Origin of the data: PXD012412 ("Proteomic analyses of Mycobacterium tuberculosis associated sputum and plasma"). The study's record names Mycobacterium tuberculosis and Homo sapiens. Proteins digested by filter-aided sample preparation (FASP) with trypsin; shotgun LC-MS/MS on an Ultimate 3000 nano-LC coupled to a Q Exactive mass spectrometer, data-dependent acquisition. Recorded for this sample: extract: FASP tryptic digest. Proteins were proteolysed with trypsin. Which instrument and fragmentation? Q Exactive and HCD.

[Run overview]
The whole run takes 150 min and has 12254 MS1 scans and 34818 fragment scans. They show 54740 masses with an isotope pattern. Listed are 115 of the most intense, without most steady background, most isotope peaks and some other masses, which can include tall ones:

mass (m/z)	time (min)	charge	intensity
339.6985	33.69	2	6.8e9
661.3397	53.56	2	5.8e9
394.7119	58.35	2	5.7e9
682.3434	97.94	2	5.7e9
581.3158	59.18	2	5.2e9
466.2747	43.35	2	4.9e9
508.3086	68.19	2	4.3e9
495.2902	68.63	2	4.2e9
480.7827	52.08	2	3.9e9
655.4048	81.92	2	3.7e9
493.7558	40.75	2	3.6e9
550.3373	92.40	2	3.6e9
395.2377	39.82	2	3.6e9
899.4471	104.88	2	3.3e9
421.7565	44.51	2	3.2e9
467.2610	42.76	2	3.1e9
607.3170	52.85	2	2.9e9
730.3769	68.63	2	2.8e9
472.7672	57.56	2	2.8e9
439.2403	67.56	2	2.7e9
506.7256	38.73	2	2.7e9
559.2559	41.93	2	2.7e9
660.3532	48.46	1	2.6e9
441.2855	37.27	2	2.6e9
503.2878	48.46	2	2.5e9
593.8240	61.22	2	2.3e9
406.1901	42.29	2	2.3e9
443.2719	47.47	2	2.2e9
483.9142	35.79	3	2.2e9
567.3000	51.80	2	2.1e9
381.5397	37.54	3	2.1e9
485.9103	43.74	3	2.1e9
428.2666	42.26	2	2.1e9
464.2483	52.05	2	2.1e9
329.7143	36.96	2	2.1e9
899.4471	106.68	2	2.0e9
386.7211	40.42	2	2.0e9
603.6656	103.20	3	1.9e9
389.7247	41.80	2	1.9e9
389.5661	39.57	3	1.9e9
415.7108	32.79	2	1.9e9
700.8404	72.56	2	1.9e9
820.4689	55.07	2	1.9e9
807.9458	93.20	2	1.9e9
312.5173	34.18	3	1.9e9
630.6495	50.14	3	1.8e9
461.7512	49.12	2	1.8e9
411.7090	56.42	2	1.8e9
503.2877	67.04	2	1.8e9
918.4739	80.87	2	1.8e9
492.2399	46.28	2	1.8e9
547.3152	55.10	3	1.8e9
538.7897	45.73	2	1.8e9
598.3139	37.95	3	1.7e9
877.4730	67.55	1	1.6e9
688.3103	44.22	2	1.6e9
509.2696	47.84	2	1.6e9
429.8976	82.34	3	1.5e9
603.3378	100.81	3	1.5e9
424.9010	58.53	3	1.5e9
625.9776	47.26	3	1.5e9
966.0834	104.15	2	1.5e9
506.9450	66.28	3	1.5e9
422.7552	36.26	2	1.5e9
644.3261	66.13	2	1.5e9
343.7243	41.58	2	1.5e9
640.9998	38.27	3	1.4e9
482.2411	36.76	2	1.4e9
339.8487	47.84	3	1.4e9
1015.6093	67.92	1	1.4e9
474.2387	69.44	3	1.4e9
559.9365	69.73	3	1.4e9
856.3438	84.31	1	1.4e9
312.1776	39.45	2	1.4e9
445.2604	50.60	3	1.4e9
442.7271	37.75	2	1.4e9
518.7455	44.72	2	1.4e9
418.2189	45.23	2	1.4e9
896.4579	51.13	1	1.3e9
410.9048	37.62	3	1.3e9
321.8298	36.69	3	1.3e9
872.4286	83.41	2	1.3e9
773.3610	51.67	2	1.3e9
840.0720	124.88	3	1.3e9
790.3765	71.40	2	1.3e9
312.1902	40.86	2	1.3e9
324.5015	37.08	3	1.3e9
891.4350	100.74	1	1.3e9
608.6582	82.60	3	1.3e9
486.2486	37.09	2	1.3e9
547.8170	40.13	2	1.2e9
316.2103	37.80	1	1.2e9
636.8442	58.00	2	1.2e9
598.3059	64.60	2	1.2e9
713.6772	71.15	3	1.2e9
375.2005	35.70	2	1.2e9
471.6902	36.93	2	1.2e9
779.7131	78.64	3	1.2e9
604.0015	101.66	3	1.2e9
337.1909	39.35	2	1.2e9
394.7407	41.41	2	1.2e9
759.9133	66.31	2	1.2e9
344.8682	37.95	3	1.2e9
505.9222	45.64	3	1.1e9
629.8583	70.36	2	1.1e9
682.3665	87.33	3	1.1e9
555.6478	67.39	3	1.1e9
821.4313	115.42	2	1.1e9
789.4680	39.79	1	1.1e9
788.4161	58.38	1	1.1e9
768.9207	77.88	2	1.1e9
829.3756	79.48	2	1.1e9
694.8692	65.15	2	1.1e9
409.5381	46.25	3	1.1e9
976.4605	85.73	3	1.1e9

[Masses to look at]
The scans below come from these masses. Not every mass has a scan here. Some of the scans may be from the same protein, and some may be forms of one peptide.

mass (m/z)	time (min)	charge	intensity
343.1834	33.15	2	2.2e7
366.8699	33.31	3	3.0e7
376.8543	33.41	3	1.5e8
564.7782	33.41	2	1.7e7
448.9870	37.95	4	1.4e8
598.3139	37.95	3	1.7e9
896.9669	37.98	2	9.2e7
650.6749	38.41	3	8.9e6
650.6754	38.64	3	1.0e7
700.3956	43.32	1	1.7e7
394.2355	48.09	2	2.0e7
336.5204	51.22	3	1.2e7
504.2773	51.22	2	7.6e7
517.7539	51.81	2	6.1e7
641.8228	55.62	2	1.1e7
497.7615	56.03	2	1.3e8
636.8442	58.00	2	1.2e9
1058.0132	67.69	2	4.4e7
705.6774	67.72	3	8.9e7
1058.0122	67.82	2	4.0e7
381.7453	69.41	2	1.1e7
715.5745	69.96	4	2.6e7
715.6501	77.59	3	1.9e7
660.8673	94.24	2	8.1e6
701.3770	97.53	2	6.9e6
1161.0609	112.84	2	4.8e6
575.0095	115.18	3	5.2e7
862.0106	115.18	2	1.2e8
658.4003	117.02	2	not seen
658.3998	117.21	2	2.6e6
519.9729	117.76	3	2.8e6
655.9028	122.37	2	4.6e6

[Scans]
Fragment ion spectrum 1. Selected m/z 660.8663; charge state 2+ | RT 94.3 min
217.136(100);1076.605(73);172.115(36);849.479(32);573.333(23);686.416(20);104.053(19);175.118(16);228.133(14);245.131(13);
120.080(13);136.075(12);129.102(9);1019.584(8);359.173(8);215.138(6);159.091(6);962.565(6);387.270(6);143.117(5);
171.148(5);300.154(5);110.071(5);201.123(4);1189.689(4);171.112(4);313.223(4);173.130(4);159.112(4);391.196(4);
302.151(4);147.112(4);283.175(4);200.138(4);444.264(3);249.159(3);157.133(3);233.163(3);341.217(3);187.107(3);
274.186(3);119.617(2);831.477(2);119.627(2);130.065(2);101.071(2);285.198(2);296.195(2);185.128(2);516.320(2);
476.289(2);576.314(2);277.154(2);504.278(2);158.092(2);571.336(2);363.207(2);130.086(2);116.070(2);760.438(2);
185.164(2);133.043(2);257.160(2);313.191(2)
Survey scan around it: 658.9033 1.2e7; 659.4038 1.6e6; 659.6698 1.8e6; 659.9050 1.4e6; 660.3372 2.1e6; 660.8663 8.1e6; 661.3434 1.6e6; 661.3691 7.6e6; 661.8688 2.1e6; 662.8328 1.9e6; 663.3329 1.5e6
Fragment ions:
y1	175.118
y2	274.186
y3	387.270
y5	573.333
y6	686.416
y7	849.479
y8	962.565
y9	1019.584
y10	1076.605
y11	1189.689
b2	245.131
b3	302.151
b4	359.173
y1-NH3	158.092
y2-NH3	257.160
y7-H2O	831.477
a2	217.136
internal IG-CO	143.117
internal IG	171.112
internal IGG	228.133
internal LY-CO	249.159
internal LY	277.154
internal LGE	300.154
internal IGGL	341.217
internal GGLY	391.196
immonium M	104.053
immonium Y	136.075
Call: MIGGLYLGELVR (99%)
Protein: Hexokinase-3 (HK3, P52790)

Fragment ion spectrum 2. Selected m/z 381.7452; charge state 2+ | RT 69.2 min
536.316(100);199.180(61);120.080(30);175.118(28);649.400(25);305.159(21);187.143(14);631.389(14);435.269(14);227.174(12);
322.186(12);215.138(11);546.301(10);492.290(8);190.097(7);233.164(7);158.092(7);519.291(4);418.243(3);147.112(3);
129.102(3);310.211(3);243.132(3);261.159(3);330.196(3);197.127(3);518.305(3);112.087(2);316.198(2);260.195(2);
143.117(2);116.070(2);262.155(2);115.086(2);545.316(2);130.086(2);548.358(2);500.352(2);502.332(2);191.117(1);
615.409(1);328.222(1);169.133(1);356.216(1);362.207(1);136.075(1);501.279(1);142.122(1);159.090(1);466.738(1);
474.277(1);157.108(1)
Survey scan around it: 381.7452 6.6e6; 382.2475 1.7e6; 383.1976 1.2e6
Fragment ions:
y1	147.112
y5	536.316
y6	649.400
b2	227.174
b4	502.332
y1-H2O	129.102
y1-NH3	130.086
y5-NH3	519.291
a2	199.180
immonium F	120.080
Call: LLKFGGK (90%)
Protein: Interferon-induced protein with tetratricopeptide repeats 5 (IFIT5, Q13325)

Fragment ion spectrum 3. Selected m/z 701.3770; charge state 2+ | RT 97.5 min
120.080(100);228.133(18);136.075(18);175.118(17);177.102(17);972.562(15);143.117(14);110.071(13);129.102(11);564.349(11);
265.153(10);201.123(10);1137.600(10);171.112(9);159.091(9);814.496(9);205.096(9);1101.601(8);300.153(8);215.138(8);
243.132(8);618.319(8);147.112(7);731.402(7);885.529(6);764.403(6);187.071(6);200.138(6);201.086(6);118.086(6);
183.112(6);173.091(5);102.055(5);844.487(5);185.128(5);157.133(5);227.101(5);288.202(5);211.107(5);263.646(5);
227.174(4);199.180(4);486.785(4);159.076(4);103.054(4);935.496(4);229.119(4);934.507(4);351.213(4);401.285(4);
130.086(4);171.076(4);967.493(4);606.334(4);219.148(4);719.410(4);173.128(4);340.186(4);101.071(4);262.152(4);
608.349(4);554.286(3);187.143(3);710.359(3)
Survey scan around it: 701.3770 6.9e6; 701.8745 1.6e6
Fragment ions:
y1	118.086
y2	265.153
b2	228.133
b9	967.493
b11	1137.600
b2-NH3	211.107
a2	200.138
immonium H	110.071
immonium F	120.080
Call: LNLSPHGTFLGFV (45%)
Protein: Tumor necrosis factor ligand superfamily member 13 (TNFSF13, O75888) (or a close relative), if the peptide is right

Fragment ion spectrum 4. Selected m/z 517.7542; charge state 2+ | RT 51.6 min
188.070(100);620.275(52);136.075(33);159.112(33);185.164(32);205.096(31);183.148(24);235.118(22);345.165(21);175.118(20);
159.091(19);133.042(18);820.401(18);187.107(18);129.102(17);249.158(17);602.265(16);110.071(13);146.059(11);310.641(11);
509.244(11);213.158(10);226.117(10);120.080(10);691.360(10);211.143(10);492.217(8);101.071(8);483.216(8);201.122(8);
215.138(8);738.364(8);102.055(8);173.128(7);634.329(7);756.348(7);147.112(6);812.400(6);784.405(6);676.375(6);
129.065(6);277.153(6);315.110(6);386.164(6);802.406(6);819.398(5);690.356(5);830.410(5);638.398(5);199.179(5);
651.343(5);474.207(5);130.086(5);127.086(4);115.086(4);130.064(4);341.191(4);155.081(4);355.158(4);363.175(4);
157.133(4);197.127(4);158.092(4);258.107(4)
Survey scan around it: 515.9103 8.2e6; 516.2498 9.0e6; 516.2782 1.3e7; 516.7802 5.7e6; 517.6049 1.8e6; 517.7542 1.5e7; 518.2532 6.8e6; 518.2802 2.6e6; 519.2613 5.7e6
Fragment ions:
y1	205.096
b2	235.118
b3	363.175
b4	492.217
b5	620.275
b5++	310.641
b7	830.410
b3-H2O	345.165
b4-H2O	474.207
b5-H2O	602.265
b7-H2O	812.400
parent-NH3++	509.244
internal PQE	355.158
internal QEQ	386.164
internal PQEQ	483.216
immonium Q	101.071
immonium E	102.055
immonium H	110.071
immonium W	159.091
Call: HPQEQPLW (98%)
Protein: Proline-rich protein 4 (PRR4, Q16378)

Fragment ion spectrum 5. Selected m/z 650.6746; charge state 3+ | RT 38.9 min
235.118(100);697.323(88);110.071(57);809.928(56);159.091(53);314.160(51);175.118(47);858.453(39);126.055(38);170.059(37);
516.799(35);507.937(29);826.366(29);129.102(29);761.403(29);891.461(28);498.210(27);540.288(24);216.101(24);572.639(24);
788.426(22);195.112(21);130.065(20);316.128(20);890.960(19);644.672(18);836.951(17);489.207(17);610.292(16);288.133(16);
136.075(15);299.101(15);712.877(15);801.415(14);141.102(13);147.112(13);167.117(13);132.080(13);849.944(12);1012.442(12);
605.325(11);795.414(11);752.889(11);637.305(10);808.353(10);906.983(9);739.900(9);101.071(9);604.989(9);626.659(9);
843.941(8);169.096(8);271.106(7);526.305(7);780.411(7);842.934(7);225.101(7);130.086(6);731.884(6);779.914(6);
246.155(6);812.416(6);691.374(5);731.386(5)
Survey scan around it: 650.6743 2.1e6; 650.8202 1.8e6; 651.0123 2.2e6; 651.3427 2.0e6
Fragment ions:
y1	175.118
y4	526.305
y13+++	540.288
y14++	858.453
y14+++	572.639
y15++	906.983
y15+++	604.989
b2	235.118
b13++	761.403
b14++	809.928
y14-NH3++	849.944
b3-H2O	314.160
b6-H2O	605.325
b13-NH3++	752.889
b14-NH3++	801.415
parent-H2O+++	644.672
immonium Q	101.071
immonium H	110.071
Call: HPPPPPFQNQQRPPR(+0.98)R (35%)
Protein: Proline-rich protein 4 (PRR4, Q16378), if the peptide is right

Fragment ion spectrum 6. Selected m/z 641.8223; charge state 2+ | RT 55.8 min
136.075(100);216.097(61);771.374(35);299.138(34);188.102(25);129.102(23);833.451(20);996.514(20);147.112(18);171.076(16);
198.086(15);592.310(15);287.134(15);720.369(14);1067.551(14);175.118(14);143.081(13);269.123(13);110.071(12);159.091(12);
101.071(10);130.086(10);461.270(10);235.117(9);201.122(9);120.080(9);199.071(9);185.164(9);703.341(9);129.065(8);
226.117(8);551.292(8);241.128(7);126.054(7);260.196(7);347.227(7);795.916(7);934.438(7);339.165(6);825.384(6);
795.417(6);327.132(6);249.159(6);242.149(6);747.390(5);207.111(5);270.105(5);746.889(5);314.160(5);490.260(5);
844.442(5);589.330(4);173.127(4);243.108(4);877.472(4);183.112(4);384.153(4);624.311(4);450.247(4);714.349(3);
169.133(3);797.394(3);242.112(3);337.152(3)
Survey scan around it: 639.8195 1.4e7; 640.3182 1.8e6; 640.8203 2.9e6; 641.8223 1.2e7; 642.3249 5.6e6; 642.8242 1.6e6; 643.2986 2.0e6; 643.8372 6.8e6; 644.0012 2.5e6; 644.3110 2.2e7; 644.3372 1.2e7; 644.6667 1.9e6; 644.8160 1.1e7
Fragment ions:
y1	147.112
y2	260.196
y3	347.227
y4	461.270
y5	592.310
y6	720.369
y7	833.451
y8	996.514
y9	1067.551
b2	216.097
b3	287.134
y1-H2O	129.102
y1-NH3	130.086
y6-NH3	703.341
b2-H2O	198.086
b2-NH3	199.071
b3-H2O	269.123
b3-NH3	270.105
a2	188.102
internal SL-CO	173.127
internal SL-H2O	183.112
internal SL	201.122
internal LQ	242.149
immonium Q	101.071
immonium Y	136.075
Call: NTAYLQMNSLK (99%)
Protein: Immunoglobulin heavy variable 3-73 (IGHV3-73, A0A0B4J1V6)

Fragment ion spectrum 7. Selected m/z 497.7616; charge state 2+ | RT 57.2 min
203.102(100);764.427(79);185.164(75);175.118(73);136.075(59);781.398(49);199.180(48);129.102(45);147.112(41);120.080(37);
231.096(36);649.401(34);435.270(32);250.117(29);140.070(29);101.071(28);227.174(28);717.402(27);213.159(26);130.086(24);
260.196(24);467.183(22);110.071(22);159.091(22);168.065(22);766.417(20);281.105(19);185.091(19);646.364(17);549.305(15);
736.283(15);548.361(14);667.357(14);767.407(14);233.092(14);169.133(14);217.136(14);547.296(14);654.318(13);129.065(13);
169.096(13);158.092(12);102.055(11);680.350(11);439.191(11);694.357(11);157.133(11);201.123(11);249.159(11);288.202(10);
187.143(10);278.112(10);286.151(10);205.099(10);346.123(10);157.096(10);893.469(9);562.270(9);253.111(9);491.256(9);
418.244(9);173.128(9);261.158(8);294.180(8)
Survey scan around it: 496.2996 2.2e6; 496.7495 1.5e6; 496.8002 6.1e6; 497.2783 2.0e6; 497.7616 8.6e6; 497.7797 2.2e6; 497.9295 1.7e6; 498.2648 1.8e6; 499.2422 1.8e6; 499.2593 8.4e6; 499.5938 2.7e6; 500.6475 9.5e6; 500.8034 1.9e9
Fragment ions:
y1	175.118
y2	288.202
y3	435.270
y5	649.401
y6	764.427
y7	893.469
b2	231.096
b3	346.123
y1-NH3	158.092
y3-NH3	418.244
a2	203.102
immonium E	102.055
immonium F	120.080
Call: TEDTIFLR (99%)
Protein: Alpha-1-acid glycoprotein 1 (ORM1, P02763) (or a close relative)

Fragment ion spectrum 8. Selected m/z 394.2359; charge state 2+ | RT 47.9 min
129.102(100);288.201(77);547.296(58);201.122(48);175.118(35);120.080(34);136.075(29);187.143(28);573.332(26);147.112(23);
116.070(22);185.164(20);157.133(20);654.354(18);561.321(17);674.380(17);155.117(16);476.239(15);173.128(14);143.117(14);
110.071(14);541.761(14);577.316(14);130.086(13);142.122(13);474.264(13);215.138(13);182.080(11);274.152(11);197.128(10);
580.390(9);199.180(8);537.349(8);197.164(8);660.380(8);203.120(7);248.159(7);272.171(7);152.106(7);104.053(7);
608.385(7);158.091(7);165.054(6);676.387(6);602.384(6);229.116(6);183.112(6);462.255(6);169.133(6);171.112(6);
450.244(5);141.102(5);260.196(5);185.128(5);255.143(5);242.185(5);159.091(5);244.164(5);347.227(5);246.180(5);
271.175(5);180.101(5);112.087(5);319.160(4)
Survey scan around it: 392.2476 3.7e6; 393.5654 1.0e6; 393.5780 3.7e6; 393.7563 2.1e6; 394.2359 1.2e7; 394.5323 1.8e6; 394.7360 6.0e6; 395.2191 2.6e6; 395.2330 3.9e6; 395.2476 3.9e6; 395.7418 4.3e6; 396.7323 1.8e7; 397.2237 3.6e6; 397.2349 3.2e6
Fragment ions:
y1	175.118
y2	288.201
y4	474.264
y5	573.332
y6	674.380
b2	215.138
y1-NH3	158.091
y2-NH3	271.175
b2-H2O	197.128
a2	187.143
immonium R-NH3	112.087
Call: LTVADIR (90%)
Protein: Glucose-6-phosphate 1-dehydrogenase (G6PD, P11413) (or a close relative)

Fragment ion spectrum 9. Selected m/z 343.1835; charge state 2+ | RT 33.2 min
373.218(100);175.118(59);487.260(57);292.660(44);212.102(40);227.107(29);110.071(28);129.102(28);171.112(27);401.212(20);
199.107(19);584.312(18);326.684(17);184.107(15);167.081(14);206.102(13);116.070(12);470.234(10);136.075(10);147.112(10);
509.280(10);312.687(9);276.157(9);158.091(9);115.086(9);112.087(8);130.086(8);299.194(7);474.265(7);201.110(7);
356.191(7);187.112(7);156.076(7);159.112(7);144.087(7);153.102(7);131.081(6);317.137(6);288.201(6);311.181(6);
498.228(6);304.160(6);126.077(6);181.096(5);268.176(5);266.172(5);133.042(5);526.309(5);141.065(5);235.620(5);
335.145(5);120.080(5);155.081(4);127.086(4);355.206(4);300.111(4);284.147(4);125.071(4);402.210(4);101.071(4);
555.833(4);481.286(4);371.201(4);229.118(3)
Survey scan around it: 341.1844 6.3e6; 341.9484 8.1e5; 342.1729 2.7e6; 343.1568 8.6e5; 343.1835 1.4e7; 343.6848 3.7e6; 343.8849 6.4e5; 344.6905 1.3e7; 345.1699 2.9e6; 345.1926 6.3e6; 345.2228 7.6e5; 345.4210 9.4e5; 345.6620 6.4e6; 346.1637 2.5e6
Fragment ions:
y1	175.118
y2	304.160
y4	474.265
b3	212.102
y1-NH3	158.091
a3	184.107
immonium R-NH3	112.087
Call: GGPGLER (35%)
Protein: Filamin-A (FLNA, P21333) (or a close relative), if the peptide is right

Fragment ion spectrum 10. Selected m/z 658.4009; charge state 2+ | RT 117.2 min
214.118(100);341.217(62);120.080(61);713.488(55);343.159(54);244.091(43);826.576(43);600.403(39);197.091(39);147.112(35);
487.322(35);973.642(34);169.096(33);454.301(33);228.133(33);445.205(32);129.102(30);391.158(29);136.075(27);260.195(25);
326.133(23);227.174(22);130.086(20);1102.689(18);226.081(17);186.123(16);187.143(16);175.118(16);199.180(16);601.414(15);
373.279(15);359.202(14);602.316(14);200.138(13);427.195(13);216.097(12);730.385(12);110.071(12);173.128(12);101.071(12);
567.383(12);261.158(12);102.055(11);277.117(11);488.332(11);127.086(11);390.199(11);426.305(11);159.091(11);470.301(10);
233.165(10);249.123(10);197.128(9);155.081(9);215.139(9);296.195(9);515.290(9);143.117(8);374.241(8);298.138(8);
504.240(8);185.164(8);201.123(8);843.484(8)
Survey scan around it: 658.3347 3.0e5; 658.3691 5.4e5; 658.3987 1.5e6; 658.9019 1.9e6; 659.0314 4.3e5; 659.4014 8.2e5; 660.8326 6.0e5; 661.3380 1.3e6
Fragment ions:
y1	147.112
y2	260.195
y3	373.279
y4	487.322
y5	600.403
y6	713.488
y7	826.576
y8	973.642
y9	1102.689
b2	214.118
b3	343.159
y1-H2O	129.102
y1-NH3	130.086
b2-NH3	197.091
b3-NH3	326.133
a2	186.123
internal IL-CO	199.180
internal LN-CO	200.138
internal NE-CO	216.097
internal NE-H2O	226.081
internal IL	227.174
internal LN	228.133
internal FI-CO	233.165
internal NE	244.091
internal EF-CO	249.123
internal FI	261.158
internal EF	277.117
internal LLN	341.217
internal FIL	374.241
internal EFI	390.199
internal NEF	391.158
internal ILLN	454.301
internal NEFI	504.240
immonium E	102.055
immonium F	120.080
Call: VNEFILLNLLK (99%)
Protein: Ammonium transporter Rh type C (RHCG, Q9UBD6)

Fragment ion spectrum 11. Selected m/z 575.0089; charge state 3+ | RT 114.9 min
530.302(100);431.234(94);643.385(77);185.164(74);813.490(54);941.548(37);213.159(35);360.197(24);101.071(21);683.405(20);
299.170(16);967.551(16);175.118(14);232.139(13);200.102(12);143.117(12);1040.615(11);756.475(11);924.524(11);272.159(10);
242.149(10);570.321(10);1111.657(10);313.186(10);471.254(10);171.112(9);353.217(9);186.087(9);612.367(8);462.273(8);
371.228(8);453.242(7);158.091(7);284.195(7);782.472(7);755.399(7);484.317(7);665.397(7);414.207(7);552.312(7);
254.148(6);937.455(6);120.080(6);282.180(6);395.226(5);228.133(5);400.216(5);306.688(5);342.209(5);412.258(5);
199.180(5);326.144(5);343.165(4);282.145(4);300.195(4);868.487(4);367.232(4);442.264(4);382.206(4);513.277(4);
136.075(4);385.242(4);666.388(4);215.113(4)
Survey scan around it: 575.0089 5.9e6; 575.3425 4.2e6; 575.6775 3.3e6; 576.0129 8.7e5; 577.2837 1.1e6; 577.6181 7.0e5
Fragment ions:
y1	175.118
y2	232.139
y3	360.197
y4	431.234
y5	530.302
y6	643.385
y7	756.475
y8	813.490
y9	941.548
y10	1040.615
y11	1111.657
b2	213.159
b4	371.228
b6	612.367
b7	683.405
b8	782.472
b10	967.551
y1-NH3	158.091
y2-NH3	215.113
y4-NH3	414.207
y5-NH3	513.277
y9-NH3	924.524
b3-H2O	282.180
b4-H2O	353.217
b7-H2O	665.397
a2	185.164
internal AV-CO	143.117
internal AV	171.112
internal QG	186.087
internal QA	200.102
internal VQ	228.133
internal LQ	242.149
internal LSA-H2O	254.148
internal LSA	272.159
internal GLL	284.195
internal QAV	299.170
internal ALQ	313.186
internal LSAL	385.242
internal SALQ	400.216
immonium Q	101.071
Call: VLSALQAVQGLLVAQGR (99%)
Protein: Angiotensinogen (AGT, P01019)

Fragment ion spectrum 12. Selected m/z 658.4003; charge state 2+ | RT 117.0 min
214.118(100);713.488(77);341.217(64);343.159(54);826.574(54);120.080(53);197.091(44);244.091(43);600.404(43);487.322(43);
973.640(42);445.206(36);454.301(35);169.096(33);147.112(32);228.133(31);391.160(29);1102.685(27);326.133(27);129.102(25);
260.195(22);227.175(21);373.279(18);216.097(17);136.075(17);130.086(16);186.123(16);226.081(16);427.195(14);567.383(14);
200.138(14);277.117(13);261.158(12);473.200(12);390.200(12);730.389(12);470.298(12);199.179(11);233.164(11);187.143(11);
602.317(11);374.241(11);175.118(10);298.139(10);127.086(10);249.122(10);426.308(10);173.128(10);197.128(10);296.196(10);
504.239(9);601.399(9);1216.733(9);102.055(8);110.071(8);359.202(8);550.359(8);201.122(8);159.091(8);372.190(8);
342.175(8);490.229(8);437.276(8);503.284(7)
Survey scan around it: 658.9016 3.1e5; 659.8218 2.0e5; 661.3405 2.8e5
The same precursor as scan 10 and at about the same time. Shared peaks include that scan's y2, y3, y4, y5, y6, y7, y8 and y9.
Fragment ions:
y1	147.112
y2	260.195
y3	373.279
y4	487.322
y5	600.404
y6	713.488
y7	826.574
y8	973.640
y9	1102.685
y10	1216.733
b2	214.118
b3	343.159
b4	490.229
y1-H2O	129.102
y1-NH3	130.086
y4-NH3	470.298
b2-NH3	197.091
b3-NH3	326.133
b4-NH3	473.200
a2	186.123
internal IL-CO	199.179
internal LN-CO	200.138
internal NE-CO	216.097
internal NE-H2O	226.081
internal IL	227.175
internal LN	228.133
internal FI-CO	233.164
internal NE	244.091
internal EF-CO	249.122
internal FI	261.158
internal EF	277.117
internal LLN	341.217
internal EFI-H2O	372.190
internal FIL	374.241
internal EFI	390.200
internal NEF	391.160
internal ILLN	454.301
internal EFIL	503.284
internal NEFI	504.239
immonium E	102.055
immonium F	120.080
Call: VNEFILLNLLK (99%)
Protein: Ammonium transporter Rh type C (RHCG, Q9UBD6)

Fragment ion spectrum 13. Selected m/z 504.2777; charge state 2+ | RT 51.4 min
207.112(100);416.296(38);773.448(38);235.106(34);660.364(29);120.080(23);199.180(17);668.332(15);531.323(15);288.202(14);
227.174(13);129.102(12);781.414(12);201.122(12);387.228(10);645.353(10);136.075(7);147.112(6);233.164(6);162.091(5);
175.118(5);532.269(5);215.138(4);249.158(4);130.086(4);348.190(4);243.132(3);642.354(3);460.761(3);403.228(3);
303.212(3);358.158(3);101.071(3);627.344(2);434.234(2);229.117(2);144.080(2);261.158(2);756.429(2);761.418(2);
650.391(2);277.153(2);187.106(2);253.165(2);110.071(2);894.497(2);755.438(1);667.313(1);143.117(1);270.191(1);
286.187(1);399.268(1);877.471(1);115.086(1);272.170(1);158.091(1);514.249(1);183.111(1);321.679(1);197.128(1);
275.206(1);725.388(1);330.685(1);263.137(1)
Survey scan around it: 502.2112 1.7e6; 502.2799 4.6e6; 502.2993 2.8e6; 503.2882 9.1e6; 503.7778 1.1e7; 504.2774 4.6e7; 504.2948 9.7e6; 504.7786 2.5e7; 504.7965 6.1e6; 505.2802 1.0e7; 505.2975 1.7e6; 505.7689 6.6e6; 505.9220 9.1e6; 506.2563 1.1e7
Fragment ions:
y1	147.112
y2	303.212
y3	416.296
y4	531.323
y5	660.364
y5++	330.685
y6	773.448
y6++	387.228
y7++	460.761
b2	235.106
b3	348.190
y1-H2O	129.102
y1-NH3	130.086
y2-NH3	286.187
y3-NH3	399.268
y5-H2O	642.354
y5-H2O++	321.679
y6-H2O	755.438
a2	207.112
internal DI-CO	201.122
internal LE-CO	215.138
internal DI	229.117
internal FL-CO	233.164
internal LE	243.132
internal FL	261.158
internal IR	270.191
internal LED	358.158
immonium F	120.080
Call: SFLEDIRK (99%)
Protein: 6-phosphogluconate dehydrogenase, decarboxylating (PGD, P52209)

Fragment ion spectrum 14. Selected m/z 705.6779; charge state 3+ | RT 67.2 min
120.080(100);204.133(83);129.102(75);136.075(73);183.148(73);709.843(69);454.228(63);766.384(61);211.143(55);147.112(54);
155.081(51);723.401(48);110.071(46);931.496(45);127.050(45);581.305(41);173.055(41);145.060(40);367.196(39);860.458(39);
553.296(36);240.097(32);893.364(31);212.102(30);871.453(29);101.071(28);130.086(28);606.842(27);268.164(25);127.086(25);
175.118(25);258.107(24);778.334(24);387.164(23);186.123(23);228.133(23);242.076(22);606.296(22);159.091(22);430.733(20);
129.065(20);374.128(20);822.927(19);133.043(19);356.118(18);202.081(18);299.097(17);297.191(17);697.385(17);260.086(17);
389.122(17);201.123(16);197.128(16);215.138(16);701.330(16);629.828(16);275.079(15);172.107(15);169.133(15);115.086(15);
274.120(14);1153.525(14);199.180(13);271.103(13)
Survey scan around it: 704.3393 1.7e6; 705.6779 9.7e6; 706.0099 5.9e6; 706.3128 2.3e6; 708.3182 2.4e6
Fragment ions:
y1	147.112
y2	204.133
y3	367.196
y4	454.228
y5	553.296
y7	723.401
y8	860.458
y8++	430.733
y9	931.496
y12++	629.828
y13++	709.843
y14++	766.384
y15++	822.927
y16++	871.453
b2	173.055
b3	260.086
b5	374.128
y1-H2O	129.102
y1-NH3	130.086
y2-H2O	186.123
y13-NH3++	701.330
b3-H2O	242.076
b4-H2O	299.097
b5-H2O	356.118
a2	145.060
internal GP-CO	127.086
internal GP	155.081
internal PL-CO	183.148
internal SGG	202.081
internal PL	211.143
internal GGP	212.102
internal GPL	268.164
internal LC(+57.02)	274.120
internal C(+57.02)N	275.079
internal C(+57.02)NN	389.122
immonium H	110.071
immonium C(cam)	133.043
immonium Y	136.075
Call: GDSGGPLLC(+57.02)NNVAHGIVSYGK (99%)
Protein: Cathepsin G (CTSG, P08311)

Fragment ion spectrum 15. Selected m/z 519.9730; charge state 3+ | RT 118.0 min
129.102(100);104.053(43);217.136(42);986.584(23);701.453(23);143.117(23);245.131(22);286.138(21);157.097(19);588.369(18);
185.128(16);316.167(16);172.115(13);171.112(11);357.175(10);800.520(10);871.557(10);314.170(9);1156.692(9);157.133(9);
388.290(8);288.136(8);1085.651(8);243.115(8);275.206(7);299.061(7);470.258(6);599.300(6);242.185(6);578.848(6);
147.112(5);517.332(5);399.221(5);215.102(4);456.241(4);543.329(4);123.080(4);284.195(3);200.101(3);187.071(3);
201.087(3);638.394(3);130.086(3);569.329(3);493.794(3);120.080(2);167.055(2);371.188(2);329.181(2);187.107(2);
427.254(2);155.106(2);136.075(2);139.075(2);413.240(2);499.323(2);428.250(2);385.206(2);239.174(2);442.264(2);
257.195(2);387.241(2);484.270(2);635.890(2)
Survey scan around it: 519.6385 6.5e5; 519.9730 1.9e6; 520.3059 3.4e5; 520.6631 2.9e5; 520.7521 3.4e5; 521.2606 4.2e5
Fragment ions: -
Call: unknown

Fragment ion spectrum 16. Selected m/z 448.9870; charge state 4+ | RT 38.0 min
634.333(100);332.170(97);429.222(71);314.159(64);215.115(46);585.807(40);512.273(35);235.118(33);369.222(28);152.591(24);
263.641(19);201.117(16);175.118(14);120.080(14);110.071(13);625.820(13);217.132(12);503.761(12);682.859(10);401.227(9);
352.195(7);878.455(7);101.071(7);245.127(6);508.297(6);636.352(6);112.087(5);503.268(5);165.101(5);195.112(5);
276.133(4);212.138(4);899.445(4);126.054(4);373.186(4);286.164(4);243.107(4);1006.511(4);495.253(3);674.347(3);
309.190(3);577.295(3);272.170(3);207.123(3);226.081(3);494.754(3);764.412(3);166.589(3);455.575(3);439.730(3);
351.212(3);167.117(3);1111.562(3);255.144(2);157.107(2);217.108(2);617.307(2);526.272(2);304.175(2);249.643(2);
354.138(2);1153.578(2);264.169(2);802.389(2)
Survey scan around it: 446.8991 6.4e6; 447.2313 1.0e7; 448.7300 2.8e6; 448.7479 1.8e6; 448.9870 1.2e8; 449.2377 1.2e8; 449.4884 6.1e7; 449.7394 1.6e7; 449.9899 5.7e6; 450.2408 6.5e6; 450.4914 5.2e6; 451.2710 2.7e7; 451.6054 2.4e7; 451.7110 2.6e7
Fragment ions:
y1	175.118
y2	272.170
y3	369.222
y8++	512.273
y9++	585.807
y10++	634.333
y11++	682.859
y11+++	455.575
b2	235.118
b3	332.170
b3++	166.589
b4	429.222
b4++	215.115
b5	526.272
b5++	263.641
y1-H2O	157.107
y2-NH3	255.144
y3-H2O	351.212
y3-NH3	352.195
y4-NH3	508.297
y5-NH3	636.352
y6-NH3	764.412
y7-NH3	878.455
y7-NH3++	439.730
y8-NH3	1006.511
y8-NH3++	503.761
y9-NH3	1153.578
y9-NH3++	577.295
y10-NH3++	625.820
y11-NH3++	674.347
b2-H2O	217.108
b3-H2O	314.159
a2	207.123
a3	304.175
a4	401.227
internal PP-CO	167.117
internal PP	195.112
internal PF-CO	217.132
internal QN	243.107
internal PF	245.127
internal FQ	276.133
internal PFQ	373.186
immonium Q	101.071
immonium H	110.071
immonium R-NH3	112.087
immonium F	120.080
Call: HPPPPPFQNQQRPPR (99%)
Protein: Proline-rich protein 4 (PRR4, Q16378)

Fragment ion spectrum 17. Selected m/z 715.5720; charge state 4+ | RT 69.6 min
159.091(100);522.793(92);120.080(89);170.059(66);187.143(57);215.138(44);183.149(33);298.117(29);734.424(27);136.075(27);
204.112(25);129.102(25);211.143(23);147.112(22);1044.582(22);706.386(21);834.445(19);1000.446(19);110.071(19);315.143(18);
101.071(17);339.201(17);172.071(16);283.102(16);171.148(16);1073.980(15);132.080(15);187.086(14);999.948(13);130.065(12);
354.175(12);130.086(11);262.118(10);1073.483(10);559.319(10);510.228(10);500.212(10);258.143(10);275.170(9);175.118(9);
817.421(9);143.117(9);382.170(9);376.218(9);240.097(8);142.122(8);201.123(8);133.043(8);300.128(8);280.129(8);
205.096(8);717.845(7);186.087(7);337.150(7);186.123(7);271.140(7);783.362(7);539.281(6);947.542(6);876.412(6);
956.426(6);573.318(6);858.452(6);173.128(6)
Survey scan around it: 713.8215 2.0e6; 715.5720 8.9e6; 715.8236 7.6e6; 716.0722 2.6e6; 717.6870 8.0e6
Fragment ions:
y1	147.112
y2	275.170
y3	376.218
y4	539.281
y11++	717.845
y12++	783.362
y14++	876.412
y15++	956.426
y16++	999.948
y17++	1073.483
b2	315.143
y1-H2O	129.102
y1-NH3	130.086
y2-NH3	258.143
b2-NH3	298.117
internal GNV	271.140
immonium Q	101.071
immonium H	110.071
immonium F	120.080
immonium C(cam)	133.043
immonium Y	136.075
immonium W	159.091
y16++ 13C	1000.446
y17++ 13C	1073.980
Call: WQEGNVFSC(+57.02)SVMHEALHNH(+57.02)YTQK (25%); alternatively WQEGNVFSC(+57.02)SVMHEALH(+57.02)NHYTQK (25%); alternatively WQEGNVFSC(+57.02)SVMH(+57.02)EALHNHYTQK (20%)
Protein: Immunoglobulin heavy constant gamma 4 (IGHG4, P01861), if the peptide is right

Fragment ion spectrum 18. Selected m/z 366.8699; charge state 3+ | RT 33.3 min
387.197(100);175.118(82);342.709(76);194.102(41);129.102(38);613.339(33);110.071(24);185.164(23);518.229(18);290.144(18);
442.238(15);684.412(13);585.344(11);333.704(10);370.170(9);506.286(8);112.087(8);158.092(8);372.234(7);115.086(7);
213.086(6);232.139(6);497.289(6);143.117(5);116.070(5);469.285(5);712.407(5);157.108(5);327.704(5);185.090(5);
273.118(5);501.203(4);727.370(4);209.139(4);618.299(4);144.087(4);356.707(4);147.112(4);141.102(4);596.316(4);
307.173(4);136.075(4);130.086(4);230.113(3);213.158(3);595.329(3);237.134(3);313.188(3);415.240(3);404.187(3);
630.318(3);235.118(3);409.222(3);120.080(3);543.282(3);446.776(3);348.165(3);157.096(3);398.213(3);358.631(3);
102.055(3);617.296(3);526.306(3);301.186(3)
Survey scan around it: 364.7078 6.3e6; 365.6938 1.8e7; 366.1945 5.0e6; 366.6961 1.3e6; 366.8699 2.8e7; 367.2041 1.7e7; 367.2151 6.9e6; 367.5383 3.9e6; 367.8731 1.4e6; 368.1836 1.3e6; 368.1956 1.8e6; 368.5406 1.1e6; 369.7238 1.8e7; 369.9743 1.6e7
Fragment ions:
y1	175.118
y2	290.144
y3	387.197
y3++	194.102
y5	543.282
y6	630.318
y7	727.370
y8++	442.238
y9++	506.286
b3	372.234
b4	469.285
b6	613.339
b6++	307.173
b7	712.407
b7++	356.707
y1-H2O	157.108
y1-NH3	158.092
y2-NH3	273.118
y3-NH3	370.170
b6-H2O	595.329
b6-NH3	596.316
a6	585.344
a7	684.412
internal GV-CO	129.102
internal GV	157.096
internal PS	185.090
internal PD	213.086
internal RPSG	398.213
immonium R-NH3	112.087
Call: SKRPSGVPDR (99%)
Protein: Immunoglobulin lambda variable 2-8 (IGLV2-8, P01709) (or a close relative)

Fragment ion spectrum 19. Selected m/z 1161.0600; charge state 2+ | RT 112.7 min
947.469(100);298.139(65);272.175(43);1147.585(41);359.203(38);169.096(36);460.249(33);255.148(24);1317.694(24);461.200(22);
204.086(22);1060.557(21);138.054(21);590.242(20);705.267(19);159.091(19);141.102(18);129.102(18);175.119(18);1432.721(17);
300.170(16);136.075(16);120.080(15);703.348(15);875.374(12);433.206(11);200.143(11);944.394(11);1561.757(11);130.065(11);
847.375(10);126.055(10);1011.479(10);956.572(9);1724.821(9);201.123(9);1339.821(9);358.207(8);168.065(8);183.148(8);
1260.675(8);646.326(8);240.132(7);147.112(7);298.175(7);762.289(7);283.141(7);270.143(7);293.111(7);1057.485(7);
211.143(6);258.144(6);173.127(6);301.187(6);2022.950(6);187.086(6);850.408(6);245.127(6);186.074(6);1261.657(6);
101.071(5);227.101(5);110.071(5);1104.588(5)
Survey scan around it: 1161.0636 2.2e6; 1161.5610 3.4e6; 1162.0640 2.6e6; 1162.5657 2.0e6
Fragment ions:
y1	175.119
y3	359.203
y4	460.249
y5	646.326
y6	703.348
y8	947.469
y9	1060.557
y10	1147.585
y11	1260.675
y12	1317.694
y13	1432.721
y14	1561.757
y15	1724.821
y18++	1011.479
b2	300.170
y2-NH3	245.127
a2	272.175
internal PA-CO	141.102
internal PA	169.096
internal LS-CO	173.127
internal LP-CO	183.148
internal LS	201.123
internal LP	211.143
internal GLS-H2O	240.132
internal GLS	258.144
internal EY	293.111
internal PAE	298.139
internal SLP	298.175
internal PAEY	461.200
internal PAEYE	590.242
internal PAEYED	705.267
immonium F	120.080
immonium Y	136.075
immonium W	159.091
Call: WLPAEYEDGLSLPFGWTPSR (99%)
Protein: Eosinophil peroxidase (EPX, P11678)

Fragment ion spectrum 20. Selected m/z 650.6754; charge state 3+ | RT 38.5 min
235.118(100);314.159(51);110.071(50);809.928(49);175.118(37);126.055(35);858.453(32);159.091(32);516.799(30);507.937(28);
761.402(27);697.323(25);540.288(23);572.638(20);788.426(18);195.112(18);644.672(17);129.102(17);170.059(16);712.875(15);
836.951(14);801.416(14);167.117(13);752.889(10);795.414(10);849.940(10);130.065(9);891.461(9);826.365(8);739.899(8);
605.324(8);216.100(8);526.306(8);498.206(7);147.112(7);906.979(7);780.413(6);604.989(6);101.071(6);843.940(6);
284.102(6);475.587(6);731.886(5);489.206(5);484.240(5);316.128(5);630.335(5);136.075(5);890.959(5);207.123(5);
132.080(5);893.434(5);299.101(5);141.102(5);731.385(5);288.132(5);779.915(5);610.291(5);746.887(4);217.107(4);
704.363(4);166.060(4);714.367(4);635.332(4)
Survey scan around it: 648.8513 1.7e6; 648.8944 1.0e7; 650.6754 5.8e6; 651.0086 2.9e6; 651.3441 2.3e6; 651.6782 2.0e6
Fragment ions:
y1	175.118
y4	526.306
y13+++	540.288
y14++	858.453
y14+++	572.638
y15++	906.979
y15+++	604.989
b2	235.118
y14-NH3++	849.940
b2-H2O	217.107
b3-H2O	314.159
b6-H2O	605.324
a2	207.123
parent-H2O+++	644.672
internal PP-CO	167.117
internal PP	195.112
immonium Q	101.071
immonium H	110.071
Call: HPPPPPFQNQQRPPR(+0.98)R (35%)
Protein: Proline-rich protein 4 (PRR4, Q16378), if the peptide is right

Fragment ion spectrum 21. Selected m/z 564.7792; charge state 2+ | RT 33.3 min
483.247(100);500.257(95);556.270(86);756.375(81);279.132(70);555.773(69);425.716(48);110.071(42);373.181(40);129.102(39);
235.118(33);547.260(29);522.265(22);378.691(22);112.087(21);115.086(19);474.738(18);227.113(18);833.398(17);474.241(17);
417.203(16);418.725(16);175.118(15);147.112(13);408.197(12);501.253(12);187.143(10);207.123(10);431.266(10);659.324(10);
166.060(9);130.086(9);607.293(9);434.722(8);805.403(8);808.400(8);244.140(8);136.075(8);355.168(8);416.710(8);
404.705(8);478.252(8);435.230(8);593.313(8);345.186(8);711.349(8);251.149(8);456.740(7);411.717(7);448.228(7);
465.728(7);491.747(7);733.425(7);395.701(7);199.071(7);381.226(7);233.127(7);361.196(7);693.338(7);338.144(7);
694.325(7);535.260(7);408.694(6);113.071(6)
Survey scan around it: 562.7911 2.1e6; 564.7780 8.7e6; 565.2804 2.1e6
Fragment ions:
y2	279.132
y3	435.230
y4	522.265
y5	659.324
y6	756.375
y6++	378.691
y7++	456.740
y8++	500.257
b3	373.181
b5	607.293
b6	694.325
b7++	425.716
b8++	474.241
y7-NH3++	448.228
y8-NH3++	491.747
b2-H2O	199.071
b3-H2O	355.168
b7-NH3	833.398
b7-H2O++	416.710
b7-NH3++	417.203
b8-NH3++	465.728
a3	345.186
parent-H2O++	555.773
parent-NH3++	556.270
internal PH-CO	207.123
internal PH	235.118
internal SR	244.140
internal SRPH	478.252
immonium H	110.071
immonium R-NH3	112.087
immonium Y	136.075
b8++ 13C	474.738
Call: ESRPHSRPY (99%)
Protein: Cathepsin G (CTSG, P08311)

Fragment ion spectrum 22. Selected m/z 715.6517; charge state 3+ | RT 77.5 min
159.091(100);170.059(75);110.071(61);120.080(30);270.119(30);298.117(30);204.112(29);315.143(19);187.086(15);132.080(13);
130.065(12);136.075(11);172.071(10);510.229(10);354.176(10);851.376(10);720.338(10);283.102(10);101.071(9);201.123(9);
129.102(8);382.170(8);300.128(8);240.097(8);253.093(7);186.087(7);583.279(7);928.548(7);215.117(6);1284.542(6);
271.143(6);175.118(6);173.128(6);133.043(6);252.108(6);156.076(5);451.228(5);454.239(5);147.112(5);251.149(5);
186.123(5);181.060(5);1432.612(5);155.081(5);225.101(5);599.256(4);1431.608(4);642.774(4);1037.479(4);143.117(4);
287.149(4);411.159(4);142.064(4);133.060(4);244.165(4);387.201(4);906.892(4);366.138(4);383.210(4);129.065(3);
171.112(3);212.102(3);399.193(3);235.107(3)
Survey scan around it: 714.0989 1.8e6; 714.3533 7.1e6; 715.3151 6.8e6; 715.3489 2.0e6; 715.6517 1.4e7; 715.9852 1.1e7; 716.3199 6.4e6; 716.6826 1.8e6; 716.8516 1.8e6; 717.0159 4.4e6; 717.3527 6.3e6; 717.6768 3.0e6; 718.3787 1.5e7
Fragment ions:
y1	133.060
y2	270.119
y4	454.239
y5	583.279
y6	720.338
y7	851.376
y9	1037.479
y10++	599.256
y11	1284.542
y11++	642.774
y12	1431.608
b2	315.143
y2-H2O	252.108
y2-NH3	253.093
y16-H2O++	906.892
b2-NH3	298.117
a2	287.149
internal GN	172.071
internal FS	235.107
internal LH	251.149
internal HEAL	451.228
immonium Q	101.071
immonium H	110.071
immonium F	120.080
immonium C(cam)	133.043
immonium W	159.091
y12 13C	1432.612
Call: WQEGNVFSC(+57.02)SVMHEALHN (90%)
Protein: Immunoglobulin heavy constant gamma 4 (IGHG4, P01861)

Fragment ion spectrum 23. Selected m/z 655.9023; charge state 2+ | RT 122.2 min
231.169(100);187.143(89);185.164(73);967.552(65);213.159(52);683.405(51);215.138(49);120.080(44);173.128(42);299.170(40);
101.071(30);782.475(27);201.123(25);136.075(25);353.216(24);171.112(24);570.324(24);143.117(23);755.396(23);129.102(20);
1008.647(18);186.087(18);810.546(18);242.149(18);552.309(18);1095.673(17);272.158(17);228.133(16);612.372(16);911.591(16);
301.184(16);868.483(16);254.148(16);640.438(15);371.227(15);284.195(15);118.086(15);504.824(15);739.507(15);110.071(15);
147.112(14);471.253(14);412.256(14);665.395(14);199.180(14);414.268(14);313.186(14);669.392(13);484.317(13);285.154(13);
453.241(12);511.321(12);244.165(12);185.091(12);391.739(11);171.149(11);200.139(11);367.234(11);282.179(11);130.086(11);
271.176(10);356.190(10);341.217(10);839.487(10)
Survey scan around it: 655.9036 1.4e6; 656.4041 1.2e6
Against scan 11, this peptide measures about 412.21 Da lighter. Recurring here: scan 11's b2, b4, b6, b7, b8 and b10. Shifted by that mass: that scan's y5 to 118.086 (y1 here), y6 to 231.169 (y2 here).
Fragment ions:
y1	118.086
y2	231.169
b2	213.159
b4	371.227
b6	612.372
b7	683.405
b8	782.475
b10	967.552
b3-H2O	282.179
b4-H2O	353.216
b7-H2O	665.395
a2	185.164
internal LSA-H2O	254.148
internal LSA	272.158
internal GLL	284.195
internal VQG	285.154
internal QAV	299.170
internal ALQ	313.186
internal AVQG	356.190
internal LQAV	412.256
immonium Q	101.071
Call: VLSALQAVQGLLV (99%)
Protein: Angiotensinogen (AGT, P01019)

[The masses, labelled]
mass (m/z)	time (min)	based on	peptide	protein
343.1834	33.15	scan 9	GGPGLER (only a guess)	FLNA (or a close relative), if the peptide is right
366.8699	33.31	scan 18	SKRPSGVPDR	IGLV2-8 (or a close relative)
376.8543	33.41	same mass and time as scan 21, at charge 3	ESRPHSRPY	CTSG
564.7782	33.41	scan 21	ESRPHSRPY	CTSG
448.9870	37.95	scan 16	HPPPPPFQNQQRPPR	PRR4
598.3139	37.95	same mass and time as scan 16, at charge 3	HPPPPPFQNQQRPPR	PRR4
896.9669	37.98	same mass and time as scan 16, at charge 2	HPPPPPFQNQQRPPR	PRR4
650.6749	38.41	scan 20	HPPPPPFQNQQRPPR(+0.98)R (only a guess)	PRR4, if the peptide is right
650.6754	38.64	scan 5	HPPPPPFQNQQRPPR(+0.98)R (only a guess)	PRR4, if the peptide is right
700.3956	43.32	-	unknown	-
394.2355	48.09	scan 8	LTVADIR	G6PD (or a close relative)
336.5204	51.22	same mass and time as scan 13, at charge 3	SFLEDIRK	PGD
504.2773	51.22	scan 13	SFLEDIRK	PGD
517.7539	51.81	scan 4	HPQEQPLW	PRR4
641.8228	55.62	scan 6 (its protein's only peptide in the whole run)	NTAYLQMNSLK	IGHV3-73 (rests on one peptide)
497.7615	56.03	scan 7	TEDTIFLR	ORM1 (or a close relative)
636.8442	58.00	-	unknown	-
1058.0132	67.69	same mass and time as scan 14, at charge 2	GDSGGPLLC(+57.02)NNVAHGIVSYGK	CTSG
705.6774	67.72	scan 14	GDSGGPLLC(+57.02)NNVAHGIVSYGK	CTSG
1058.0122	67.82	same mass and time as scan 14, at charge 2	GDSGGPLLC(+57.02)NNVAHGIVSYGK	CTSG
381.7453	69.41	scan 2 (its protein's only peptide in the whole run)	LLKFGGK	IFIT5 (rests on one peptide)
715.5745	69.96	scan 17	WQEGNVFSC(+57.02)SVMHEALHNH(+57.02)YTQK (only a guess)	IGHG4, if the peptide is right
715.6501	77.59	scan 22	WQEGNVFSC(+57.02)SVMHEALHN	IGHG4
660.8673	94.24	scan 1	MIGGLYLGELVR	HK3
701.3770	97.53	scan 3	LNLSPHGTFLGFV (only a guess)	TNFSF13 (or a close relative), if the peptide is right
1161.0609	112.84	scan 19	WLPAEYEDGLSLPFGWTPSR	EPX
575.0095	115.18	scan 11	VLSALQAVQGLLVAQGR	AGT
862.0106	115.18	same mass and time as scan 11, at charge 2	VLSALQAVQGLLVAQGR	AGT
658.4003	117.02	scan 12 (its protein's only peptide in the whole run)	VNEFILLNLLK	RHCG (rests on one peptide)
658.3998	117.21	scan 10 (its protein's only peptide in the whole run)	VNEFILLNLLK	RHCG (rests on one peptide)
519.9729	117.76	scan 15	unknown	-
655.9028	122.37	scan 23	VLSALQAVQGLLV	AGT

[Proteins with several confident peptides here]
- Scans 4 and 16: 2 peptides of Proline-rich protein 4 (PRR4, Q16378). These scans cover residues 82-96 and 127-134 of its 134 residues. Scans 5 and 20 may belong here too.
- Scans 11 and 23: 2 peptides of Angiotensinogen (AGT, P01019). These scans cover residues 171-187 of its 476 residues.
- Scans 14 and 21: 2 peptides of Cathepsin G (CTSG, P08311). These scans cover residues 26-34 and 199-219 of its 255 residues.